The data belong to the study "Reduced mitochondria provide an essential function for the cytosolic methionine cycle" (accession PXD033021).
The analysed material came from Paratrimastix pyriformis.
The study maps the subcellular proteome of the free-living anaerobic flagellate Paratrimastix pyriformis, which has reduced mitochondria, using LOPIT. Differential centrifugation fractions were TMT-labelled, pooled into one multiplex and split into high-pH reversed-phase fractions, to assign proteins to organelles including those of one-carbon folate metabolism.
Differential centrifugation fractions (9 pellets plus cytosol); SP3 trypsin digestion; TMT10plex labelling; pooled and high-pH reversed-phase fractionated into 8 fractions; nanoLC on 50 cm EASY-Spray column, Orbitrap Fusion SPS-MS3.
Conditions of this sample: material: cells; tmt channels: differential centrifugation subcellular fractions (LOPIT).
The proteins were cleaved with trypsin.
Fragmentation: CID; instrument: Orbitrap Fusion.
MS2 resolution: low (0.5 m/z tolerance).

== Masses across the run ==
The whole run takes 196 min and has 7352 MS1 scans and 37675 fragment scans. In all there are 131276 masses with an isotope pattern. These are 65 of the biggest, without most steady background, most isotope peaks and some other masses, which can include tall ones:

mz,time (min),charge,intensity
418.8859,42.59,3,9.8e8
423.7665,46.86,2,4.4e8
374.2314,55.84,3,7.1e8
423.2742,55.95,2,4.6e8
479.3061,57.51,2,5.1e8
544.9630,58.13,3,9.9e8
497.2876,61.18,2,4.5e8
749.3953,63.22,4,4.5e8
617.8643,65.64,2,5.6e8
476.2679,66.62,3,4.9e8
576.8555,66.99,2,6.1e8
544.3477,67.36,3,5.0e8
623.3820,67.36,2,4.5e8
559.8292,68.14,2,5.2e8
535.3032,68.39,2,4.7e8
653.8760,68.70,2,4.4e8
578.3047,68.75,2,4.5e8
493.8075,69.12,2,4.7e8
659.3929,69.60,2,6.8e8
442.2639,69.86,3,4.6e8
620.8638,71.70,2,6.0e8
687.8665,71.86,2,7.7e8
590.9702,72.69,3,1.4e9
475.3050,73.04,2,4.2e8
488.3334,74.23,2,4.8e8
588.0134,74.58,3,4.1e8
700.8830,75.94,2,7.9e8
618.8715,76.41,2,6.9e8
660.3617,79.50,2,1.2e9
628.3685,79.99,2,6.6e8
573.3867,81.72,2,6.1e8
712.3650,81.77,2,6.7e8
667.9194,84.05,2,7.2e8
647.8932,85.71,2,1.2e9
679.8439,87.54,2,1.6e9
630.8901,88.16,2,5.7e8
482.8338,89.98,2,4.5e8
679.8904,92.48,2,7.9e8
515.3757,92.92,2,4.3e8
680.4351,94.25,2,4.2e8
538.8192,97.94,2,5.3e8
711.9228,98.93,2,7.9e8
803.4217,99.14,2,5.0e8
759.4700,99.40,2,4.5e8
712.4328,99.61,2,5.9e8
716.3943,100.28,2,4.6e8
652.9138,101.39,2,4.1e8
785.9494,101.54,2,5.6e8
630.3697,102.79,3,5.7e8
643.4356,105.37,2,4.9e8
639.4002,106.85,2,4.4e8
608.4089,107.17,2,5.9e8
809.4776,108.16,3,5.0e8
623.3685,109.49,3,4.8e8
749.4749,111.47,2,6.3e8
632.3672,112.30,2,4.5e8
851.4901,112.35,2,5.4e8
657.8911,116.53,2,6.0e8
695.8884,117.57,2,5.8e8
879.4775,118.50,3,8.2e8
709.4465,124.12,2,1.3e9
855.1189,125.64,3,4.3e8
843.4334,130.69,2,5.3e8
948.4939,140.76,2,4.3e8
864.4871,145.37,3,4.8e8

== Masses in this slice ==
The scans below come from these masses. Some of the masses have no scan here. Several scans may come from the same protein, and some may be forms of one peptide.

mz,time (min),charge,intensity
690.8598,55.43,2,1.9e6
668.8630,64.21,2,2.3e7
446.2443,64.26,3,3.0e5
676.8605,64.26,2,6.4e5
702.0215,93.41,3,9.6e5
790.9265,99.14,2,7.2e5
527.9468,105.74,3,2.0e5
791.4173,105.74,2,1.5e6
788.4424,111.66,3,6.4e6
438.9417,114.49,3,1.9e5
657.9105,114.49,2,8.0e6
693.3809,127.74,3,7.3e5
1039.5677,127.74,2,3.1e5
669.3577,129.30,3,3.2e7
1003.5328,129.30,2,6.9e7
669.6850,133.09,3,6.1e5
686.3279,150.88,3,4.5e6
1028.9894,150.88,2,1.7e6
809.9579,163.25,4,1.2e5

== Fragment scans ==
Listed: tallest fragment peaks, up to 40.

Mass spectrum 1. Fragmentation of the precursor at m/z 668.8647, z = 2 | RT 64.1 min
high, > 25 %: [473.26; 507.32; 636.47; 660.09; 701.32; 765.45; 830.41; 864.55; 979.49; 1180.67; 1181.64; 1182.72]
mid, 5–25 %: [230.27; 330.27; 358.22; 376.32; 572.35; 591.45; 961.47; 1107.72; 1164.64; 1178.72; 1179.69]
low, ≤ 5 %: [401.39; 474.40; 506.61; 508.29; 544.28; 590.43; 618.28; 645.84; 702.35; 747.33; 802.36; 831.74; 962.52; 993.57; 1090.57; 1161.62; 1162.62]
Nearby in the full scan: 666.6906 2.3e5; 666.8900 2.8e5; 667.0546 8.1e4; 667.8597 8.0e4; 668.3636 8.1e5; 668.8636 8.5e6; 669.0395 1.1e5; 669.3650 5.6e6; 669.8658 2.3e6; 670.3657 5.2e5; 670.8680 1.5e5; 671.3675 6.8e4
Plausible peptides:
* [TMT6plex]-QDVEEMK[TMT6plex], probability 99%
Source protein: Aconitate hydratase, mitochondrial (PAPYR_5378, A0ABQ8UQ67)
Annotated peaks:
473.26  b2
864.55  y5
979.49  y6
660.09  prec-18^2+
636.47  y3
507.32  y2
830.41  b5
701.32  b4
765.45  y4
376.32  y1
572.35  b3
358.22  b1
961.47  b6
330.27  a1
802.36  a5
474.40  b2 isotope
618.28  y3-18
747.33  y4-18
544.28  a3
702.35  b4 isotope
508.29  y2 isotope

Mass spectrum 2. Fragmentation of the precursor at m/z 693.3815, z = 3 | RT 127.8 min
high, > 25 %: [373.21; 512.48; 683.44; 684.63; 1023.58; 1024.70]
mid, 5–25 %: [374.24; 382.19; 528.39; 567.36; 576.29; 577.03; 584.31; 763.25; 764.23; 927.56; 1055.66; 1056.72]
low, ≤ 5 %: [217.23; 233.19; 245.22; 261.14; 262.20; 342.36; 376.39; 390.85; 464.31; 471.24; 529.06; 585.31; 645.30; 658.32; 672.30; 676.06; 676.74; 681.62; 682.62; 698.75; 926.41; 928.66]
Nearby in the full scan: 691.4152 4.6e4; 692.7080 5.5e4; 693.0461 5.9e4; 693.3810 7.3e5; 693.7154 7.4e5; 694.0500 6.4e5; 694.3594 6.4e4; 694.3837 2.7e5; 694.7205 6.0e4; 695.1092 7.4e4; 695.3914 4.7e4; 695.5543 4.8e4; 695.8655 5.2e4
Plausible peptides:
* [TMT6plex]-QLLVPFQPYPQEAYR, probability 99%
Source protein: Aconitate hydratase, mitochondrial (PAPYR_5378, A0ABQ8UQ67)
Annotated peaks:
683.44  b4
1023.58  y8
512.48  y8^2+
684.63  b4 isotope
1024.70  y8 isotope
763.25  y6
1055.66  b7
1056.72  b7 isotope
576.29  y9^2+
764.23  y6 isotope
528.39  b7^2+
927.56  b6
577.03  b8^2+
382.19  y6^2+
584.31  b3
928.66  b6 isotope
585.31  b3 isotope
658.32  b9^2+
471.24  b2
926.41  y7

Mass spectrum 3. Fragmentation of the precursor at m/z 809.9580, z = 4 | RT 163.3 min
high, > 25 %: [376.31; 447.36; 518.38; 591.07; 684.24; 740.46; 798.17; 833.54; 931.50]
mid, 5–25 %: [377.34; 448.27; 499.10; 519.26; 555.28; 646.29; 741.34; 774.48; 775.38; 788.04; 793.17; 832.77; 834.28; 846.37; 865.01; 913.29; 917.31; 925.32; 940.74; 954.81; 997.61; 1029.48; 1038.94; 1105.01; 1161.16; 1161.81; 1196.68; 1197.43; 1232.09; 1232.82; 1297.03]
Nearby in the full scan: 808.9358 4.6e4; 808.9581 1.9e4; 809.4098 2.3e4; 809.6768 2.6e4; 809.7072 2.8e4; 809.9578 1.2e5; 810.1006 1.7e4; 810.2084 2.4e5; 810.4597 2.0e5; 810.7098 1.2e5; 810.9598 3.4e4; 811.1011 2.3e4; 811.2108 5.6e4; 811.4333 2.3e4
Plausible peptides:
* [TMT6plex]-HTLN[Deamidated]ATQIAWINAGSALTLIAAEQAAK[TMT6plex], probability 55%
* [TMT6plex]-HTLNATQ[Deamidated]IAWINAGSALTLIAAEQAAK[TMT6plex], probability 35%
Source protein: Aconitate hydratase, mitochondrial (PAPYR_5378, A0ABQ8UQ67)
Annotated peaks (first sequence):
931.50  b16-18^2+
447.36  y2
376.31  y1
591.07  b9^2+
684.24  b10^2+
518.38  y3
740.46  b11^2+
448.27  y2 isotope
499.10  b7^2+
940.74  b16^2+
519.26  y3 isotope
1232.09  b22^2+
775.38  y5
646.29  y4
917.31  y7
377.34  y1 isotope
555.28  b8^2+
1029.48  y18^2+
846.37  y6

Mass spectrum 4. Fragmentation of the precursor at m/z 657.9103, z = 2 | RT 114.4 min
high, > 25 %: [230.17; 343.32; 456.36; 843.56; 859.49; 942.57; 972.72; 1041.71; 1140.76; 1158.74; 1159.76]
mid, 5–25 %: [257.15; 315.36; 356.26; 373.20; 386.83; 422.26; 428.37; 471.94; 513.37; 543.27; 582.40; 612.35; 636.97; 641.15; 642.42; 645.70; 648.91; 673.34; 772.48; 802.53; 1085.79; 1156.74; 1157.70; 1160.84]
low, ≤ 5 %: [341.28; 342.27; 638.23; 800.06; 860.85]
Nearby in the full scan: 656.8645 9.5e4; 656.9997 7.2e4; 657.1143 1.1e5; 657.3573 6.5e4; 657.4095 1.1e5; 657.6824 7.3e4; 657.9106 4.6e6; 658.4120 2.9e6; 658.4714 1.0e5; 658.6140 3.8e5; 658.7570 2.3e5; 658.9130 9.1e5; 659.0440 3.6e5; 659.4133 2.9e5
Plausible peptides:
* [TMT6plex]-LLGC[Carbamidomethyl]VAVVVR, probability 99%
Source protein: Aconitate hydratase, mitochondrial (PAPYR_5378, A0ABQ8UQ67)
Annotated peaks:
972.72  y9
859.49  y8
343.32  b1
843.56  b6
942.57  b7
1041.71  b8
456.36  b2
1140.76  b9
315.36  a1
772.48  b5
673.34  b4
648.91  prec-18^2+
802.53  y7
513.37  b3
543.27  y5
642.42  y6
257.15  y2-17
356.26  y3-17
428.37  a2
373.20  y3

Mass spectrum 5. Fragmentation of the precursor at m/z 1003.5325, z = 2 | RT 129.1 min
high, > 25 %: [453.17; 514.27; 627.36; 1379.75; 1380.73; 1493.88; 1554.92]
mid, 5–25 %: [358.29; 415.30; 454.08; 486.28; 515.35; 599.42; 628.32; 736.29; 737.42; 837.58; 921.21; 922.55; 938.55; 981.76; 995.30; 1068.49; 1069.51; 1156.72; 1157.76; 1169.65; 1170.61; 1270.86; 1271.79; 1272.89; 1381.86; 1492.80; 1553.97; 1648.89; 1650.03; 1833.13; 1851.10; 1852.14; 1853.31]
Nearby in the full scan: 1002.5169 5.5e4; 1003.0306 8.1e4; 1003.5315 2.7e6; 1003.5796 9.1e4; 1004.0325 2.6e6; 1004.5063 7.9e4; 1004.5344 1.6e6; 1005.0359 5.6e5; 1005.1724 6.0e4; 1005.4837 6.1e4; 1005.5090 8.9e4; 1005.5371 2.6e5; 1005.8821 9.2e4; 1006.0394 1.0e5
Plausible peptides:
* [TMT6plex]-QGVLPLTFANPADYDR, probability 99%
Source protein: Aconitate hydratase, mitochondrial (PAPYR_5378, A0ABQ8UQ67)
Annotated peaks:
514.27  b3
627.36  b4
1379.75  y12
453.17  y3
415.30  b2
628.32  b4 isotope
486.28  a3
515.35  b3 isotope
358.29  b1
736.29  y6
1492.80  y13
1270.86  b10
1553.97  b13
921.21  y8
837.58  b6
1169.65  y10
454.08  y3 isotope
1068.49  y9
1156.72  b9
1648.89  y15
599.42  a4
938.55  b7
737.42  y6 isotope
1157.76  b9 isotope
1069.51  y9 isotope

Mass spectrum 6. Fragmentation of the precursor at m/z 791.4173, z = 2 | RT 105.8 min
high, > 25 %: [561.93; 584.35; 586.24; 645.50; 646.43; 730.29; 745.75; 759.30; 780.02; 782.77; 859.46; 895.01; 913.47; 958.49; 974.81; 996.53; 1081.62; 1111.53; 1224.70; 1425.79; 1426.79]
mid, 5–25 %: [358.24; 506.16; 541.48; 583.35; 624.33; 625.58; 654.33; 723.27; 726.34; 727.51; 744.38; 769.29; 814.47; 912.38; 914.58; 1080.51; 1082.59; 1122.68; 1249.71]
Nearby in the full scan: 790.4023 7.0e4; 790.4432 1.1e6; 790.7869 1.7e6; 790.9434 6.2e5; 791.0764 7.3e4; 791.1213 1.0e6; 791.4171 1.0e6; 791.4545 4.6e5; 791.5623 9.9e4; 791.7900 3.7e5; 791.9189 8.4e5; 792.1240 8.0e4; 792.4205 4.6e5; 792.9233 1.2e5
Plausible peptides:
* [TMT6plex]-QLN[Deamidated]C[Carbamidomethyl]IVTSFNR, probability 99%
Source protein: Aconitate hydratase, mitochondrial (PAPYR_5378, A0ABQ8UQ67)
Annotated peaks:
782.77  prec-18^2+
996.53  y8
586.24  b3
859.46  b5
1224.70  y10
958.49  b6
1111.53  y9
723.27  y6
358.24  b1
624.33  y5
506.16  y4-17

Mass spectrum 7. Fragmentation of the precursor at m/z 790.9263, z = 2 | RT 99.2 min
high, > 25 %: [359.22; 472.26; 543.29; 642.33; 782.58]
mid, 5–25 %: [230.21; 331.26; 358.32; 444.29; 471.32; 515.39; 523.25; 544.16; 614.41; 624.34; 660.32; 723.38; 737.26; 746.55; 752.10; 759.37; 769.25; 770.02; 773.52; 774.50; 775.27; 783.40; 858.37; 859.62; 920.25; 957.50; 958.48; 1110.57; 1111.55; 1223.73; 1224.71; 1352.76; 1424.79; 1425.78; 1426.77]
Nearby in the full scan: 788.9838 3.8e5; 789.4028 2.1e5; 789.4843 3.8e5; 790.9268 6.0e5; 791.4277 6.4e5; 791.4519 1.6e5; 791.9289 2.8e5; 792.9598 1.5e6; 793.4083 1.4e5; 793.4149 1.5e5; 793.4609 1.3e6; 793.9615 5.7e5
Against scan 6, the neutral mass is about 0.98 Da lighter. Recurring here: that scan's b1, y5 and y6.
Plausible peptides:
* [TMT6plex]-QLNC[Carbamidomethyl]IVTSFNR, probability 90%
Source protein: Aconitate hydratase, mitochondrial (PAPYR_5378, A0ABQ8UQ67)
Annotated peaks:
358.32  b1
858.37  b5
957.50  b6
1110.57  y9
1223.73  y10
523.25  y4
624.34  y5
723.38  y6
471.32  b2

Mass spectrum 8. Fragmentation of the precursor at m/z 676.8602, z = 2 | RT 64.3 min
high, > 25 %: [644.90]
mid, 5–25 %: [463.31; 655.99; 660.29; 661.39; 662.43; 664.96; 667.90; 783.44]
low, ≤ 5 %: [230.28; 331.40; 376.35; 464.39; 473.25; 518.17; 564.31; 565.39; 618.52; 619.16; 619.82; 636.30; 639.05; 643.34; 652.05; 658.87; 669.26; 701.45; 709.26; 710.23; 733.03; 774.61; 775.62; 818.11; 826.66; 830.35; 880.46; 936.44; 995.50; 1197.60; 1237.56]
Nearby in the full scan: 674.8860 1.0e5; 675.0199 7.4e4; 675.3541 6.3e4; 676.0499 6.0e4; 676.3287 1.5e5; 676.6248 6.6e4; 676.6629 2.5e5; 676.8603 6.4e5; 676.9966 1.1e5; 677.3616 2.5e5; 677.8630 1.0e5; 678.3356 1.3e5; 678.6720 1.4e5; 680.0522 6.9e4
Compared with scan 1, this peptide measures about 15.99 Da heavier. Recurring here: that scan's b2, b5 and y1. Moved by the same mass: scan 1's y5 to 880.46.
Plausible peptides:
* [TMT6plex]-QDVEEM[Oxidation]K[TMT6plex], probability 90%
Source protein: Aconitate hydratase, mitochondrial (PAPYR_5378, A0ABQ8UQ67)
Annotated peaks:
667.90  prec-18^2+
473.25  b2
376.35  y1
830.35  b5
880.46  y5

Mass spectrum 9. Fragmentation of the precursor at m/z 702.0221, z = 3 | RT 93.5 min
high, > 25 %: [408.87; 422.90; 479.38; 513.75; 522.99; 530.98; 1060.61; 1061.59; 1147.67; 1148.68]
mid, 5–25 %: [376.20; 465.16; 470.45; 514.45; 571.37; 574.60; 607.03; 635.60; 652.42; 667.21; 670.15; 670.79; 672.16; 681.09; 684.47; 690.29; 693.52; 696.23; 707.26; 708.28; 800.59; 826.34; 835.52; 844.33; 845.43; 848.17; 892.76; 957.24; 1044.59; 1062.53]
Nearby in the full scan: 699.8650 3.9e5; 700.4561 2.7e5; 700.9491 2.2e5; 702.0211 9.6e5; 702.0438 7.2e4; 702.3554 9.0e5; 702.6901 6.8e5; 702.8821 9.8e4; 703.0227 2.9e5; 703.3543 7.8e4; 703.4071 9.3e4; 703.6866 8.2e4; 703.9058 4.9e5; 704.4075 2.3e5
Plausible peptides:
* [TMT6plex]-C[Carbamidomethyl]TTDHISPAGPWLTYR, probability 90%
Source protein: Aconitate hydratase, mitochondrial (PAPYR_5378, A0ABQ8UQ67)
Annotated peaks:
522.99  b7^2+
422.90  b5^2+
1060.61  y9
479.38  b6^2+
1147.67  y10
1061.59  y9 isotope
530.98  y9^2+
844.33  b5
635.60  b10^2+
707.26  b4
892.76  y7
607.03  b9^2+
696.23  prec-18^3+
835.52  y6
571.37  b8^2+
574.60  y10^2+
845.43  b5 isotope
708.28  b4 isotope
1044.59  b7
826.34  b5-18

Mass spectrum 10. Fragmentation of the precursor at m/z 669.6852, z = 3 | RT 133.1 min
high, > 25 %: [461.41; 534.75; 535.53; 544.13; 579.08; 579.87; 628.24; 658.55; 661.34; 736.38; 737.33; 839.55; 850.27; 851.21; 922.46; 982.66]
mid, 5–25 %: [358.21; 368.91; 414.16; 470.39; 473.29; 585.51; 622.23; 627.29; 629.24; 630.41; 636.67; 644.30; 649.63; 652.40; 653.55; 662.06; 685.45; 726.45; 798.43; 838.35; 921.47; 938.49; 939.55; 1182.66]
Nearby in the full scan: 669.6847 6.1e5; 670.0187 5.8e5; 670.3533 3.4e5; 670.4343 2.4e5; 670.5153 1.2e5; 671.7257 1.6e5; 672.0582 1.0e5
Plausible peptides:
* [TMT6plex]-Q[Deamidated]GVLPLTFANPADYDR, probability 75%
* other, probability 25%
Source protein: Aconitate hydratase, mitochondrial (PAPYR_5378, A0ABQ8UQ67), if the peptide is right
Annotated peaks:
534.75  y9^2+
628.24  b4
736.38  y6
850.27  y7
544.13  b8^2+
922.46  b7-17
461.41  y8^2+
629.24  b4 isotope
470.39  b7^2+
368.91  y6^2+
939.55  b7
636.67  b10^2+
585.51  y10^2+
838.35  b6
622.23  y5-17
921.47  y8 or b7-18
627.29  b10-18^2+

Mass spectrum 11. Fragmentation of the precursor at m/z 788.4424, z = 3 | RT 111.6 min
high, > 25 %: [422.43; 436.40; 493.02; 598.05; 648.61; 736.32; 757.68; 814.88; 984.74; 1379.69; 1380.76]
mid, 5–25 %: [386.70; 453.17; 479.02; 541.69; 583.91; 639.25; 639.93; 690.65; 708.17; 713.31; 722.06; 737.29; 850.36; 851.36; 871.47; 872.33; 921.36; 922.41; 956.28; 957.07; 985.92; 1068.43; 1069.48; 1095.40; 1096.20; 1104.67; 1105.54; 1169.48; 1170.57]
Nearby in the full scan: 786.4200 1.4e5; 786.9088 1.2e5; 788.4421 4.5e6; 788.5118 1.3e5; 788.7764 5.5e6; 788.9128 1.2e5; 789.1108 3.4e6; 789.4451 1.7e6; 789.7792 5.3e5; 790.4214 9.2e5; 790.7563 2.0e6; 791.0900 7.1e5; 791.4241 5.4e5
Relative to scan 5, this peptide measures about 357.25 Da heavier. Shared peaks include scan 5's y3, y6, y8, y9, y10 and y12. Moved by the same mass: scan 5's b3 to 871.47 (b4 here), b4 to 984.74 (b5 here).
Plausible peptides:
* [TMT6plex]-K[TMT6plex]QGVLPLTFANPADYDR, probability 99%
Source protein: Aconitate hydratase, mitochondrial (PAPYR_5378, A0ABQ8UQ67)
Annotated peaks:
493.02  b5^2+
436.40  b4^2+
814.88  b11^2+
648.61  b8^2+
757.68  b10^2+
598.05  b7^2+
1379.69  y12
736.32  y6
984.74  b5
956.28  b14^2+
1068.43  y9
453.17  y3
850.36  y7
1095.40  b16^2+
985.92  b5 isotope
921.36  y8
386.70  b3^2+
722.06  b9^2+
1169.48  y10
690.65  y12^2+
737.29  y6 isotope
1069.48  y9 isotope
922.41  y8 isotope
851.36  y7 isotope
541.69  b6^2+
871.47  b4
639.25  y5

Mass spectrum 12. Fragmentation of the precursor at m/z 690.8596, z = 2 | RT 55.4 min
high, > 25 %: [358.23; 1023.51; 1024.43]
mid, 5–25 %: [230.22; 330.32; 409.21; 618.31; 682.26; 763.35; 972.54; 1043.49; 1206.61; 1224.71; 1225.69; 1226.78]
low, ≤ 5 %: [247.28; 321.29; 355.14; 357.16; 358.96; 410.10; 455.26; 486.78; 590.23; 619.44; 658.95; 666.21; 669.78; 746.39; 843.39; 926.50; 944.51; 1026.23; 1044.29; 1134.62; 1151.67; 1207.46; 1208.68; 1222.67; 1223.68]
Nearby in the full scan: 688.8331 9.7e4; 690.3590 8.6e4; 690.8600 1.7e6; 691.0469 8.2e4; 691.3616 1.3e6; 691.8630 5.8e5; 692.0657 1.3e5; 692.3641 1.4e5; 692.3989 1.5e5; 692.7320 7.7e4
Relative to scan 2, the neutral mass is about 697.42 Da lighter. Recurring here: that scan's y6, y7 and y8. Shifted by that mass: that scan's b7 to 358.23 (b1 here).
Plausible peptides:
* [TMT6plex]-QPYPQEAYR, probability 99%
Source protein: Aconitate hydratase, mitochondrial (PAPYR_5378, A0ABQ8UQ67)
Annotated peaks:
1023.51  y8
358.23  b1
1024.43  y8 isotope
330.32  a1
618.31  b3
972.54  b6
763.35  y6
409.21  y3
1206.61  b8
1043.49  b7
590.23  a3
843.39  b5
926.50  y7
321.29  y2-17
455.26  b2
1207.46  b8 isotope
1044.29  b7 isotope
410.10  y3 isotope
619.44  b3 isotope

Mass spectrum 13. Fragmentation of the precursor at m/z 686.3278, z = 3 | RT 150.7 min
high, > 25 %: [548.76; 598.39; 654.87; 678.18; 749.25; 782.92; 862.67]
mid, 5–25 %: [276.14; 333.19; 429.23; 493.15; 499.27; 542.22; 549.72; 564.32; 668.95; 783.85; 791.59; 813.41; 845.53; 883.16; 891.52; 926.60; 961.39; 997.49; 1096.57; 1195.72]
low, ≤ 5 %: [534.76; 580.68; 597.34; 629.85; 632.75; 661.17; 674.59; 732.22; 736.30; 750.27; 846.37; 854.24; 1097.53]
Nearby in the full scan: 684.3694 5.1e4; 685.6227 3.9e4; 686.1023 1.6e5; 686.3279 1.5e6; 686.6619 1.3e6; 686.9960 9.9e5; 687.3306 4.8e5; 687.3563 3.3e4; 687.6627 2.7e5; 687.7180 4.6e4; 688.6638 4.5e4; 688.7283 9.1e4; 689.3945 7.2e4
Plausible peptides:
* [TMT6plex]-EFTEFGGVVLANAC[Carbamidomethyl]GPC[Carbamidomethyl], probability 99%
Source protein: Aconitate hydratase, mitochondrial (PAPYR_5378, A0ABQ8UQ67)
Annotated peaks:
598.39  b9^2+
782.92  b13^2+
654.87  b10^2+
548.76  b8^2+
862.67  b14^2+ or y8
749.25  y7
678.18  y6
1096.57  b8
333.19  y3
493.15  y4
997.49  b7
276.14  y2
961.39  y9
499.27  b7^2+
891.52  b15^2+
1195.72  b9
564.32  y5
732.22  y7-17
750.27  y7 isotope
661.17  y6-17
736.30  b4
1097.53  b8 isotope

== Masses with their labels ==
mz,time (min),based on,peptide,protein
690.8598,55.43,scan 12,[TMT6plex]-QPYPQEAYR,"Aconitate hydratase, mitochondrial (A0ABQ8UQ67)"
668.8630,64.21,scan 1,[TMT6plex]-QDVEEMK[TMT6plex],"Aconitate hydratase, mitochondrial (A0ABQ8UQ67)"
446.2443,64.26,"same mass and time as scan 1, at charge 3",[TMT6plex]-QDVEEMK[TMT6plex],"Aconitate hydratase, mitochondrial (A0ABQ8UQ67)"
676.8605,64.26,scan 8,[TMT6plex]-QDVEEM[Oxidation]K[TMT6plex],"Aconitate hydratase, mitochondrial (A0ABQ8UQ67)"
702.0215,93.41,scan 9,[TMT6plex]-C[Carbamidomethyl]TTDHISPAGPWLTYR,"Aconitate hydratase, mitochondrial (A0ABQ8UQ67)"
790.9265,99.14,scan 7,[TMT6plex]-QLNC[Carbamidomethyl]IVTSFNR,"Aconitate hydratase, mitochondrial (A0ABQ8UQ67)"
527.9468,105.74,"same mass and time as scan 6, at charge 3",[TMT6plex]-QLN[Deamidated]C[Carbamidomethyl]IVTSFNR,"Aconitate hydratase, mitochondrial (A0ABQ8UQ67)"
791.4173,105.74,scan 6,[TMT6plex]-QLN[Deamidated]C[Carbamidomethyl]IVTSFNR,"Aconitate hydratase, mitochondrial (A0ABQ8UQ67)"
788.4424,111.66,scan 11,[TMT6plex]-K[TMT6plex]QGVLPLTFANPADYDR,"Aconitate hydratase, mitochondrial (A0ABQ8UQ67)"
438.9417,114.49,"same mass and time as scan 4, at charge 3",[TMT6plex]-LLGC[Carbamidomethyl]VAVVVR,"Aconitate hydratase, mitochondrial (A0ABQ8UQ67)"
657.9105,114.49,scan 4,[TMT6plex]-LLGC[Carbamidomethyl]VAVVVR,"Aconitate hydratase, mitochondrial (A0ABQ8UQ67)"
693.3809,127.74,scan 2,[TMT6plex]-QLLVPFQPYPQEAYR,"Aconitate hydratase, mitochondrial (A0ABQ8UQ67)"
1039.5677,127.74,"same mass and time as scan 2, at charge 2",[TMT6plex]-QLLVPFQPYPQEAYR,"Aconitate hydratase, mitochondrial (A0ABQ8UQ67)"
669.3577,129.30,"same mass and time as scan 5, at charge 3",[TMT6plex]-QGVLPLTFANPADYDR,"Aconitate hydratase, mitochondrial (A0ABQ8UQ67)"
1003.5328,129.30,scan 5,[TMT6plex]-QGVLPLTFANPADYDR,"Aconitate hydratase, mitochondrial (A0ABQ8UQ67)"
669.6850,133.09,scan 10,[TMT6plex]-Q[Deamidated]GVLPLTFANPADYDR (uncertain),"Aconitate hydratase, mitochondrial (A0ABQ8UQ67), if the peptide is right"
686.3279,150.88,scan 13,[TMT6plex]-EFTEFGGVVLANAC[Carbamidomethyl]GPC[Carbamidomethyl],"Aconitate hydratase, mitochondrial (A0ABQ8UQ67)"
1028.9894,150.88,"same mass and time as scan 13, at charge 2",[TMT6plex]-EFTEFGGVVLANAC[Carbamidomethyl]GPC[Carbamidomethyl],"Aconitate hydratase, mitochondrial (A0ABQ8UQ67)"
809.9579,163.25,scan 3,[TMT6plex]-HTLN[Deamidated]ATQIAWINAGSALTLIAAEQAAK[TMT6plex] (site uncertain),"Aconitate hydratase, mitochondrial (A0ABQ8UQ67)"

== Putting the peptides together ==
- Scans 1, 2, 3, 4, 5, 6, 7, 8, 9, 11, 12 and 13: 10 peptides of Aconitate hydratase, mitochondrial (PAPYR_5378, A0ABQ8UQ67). These scans cover residues 415-431, 438-455, 550-564, 576-591, 675-684, 696-712 and 751-777 of its 780 residues. Scan 10 may belong here too.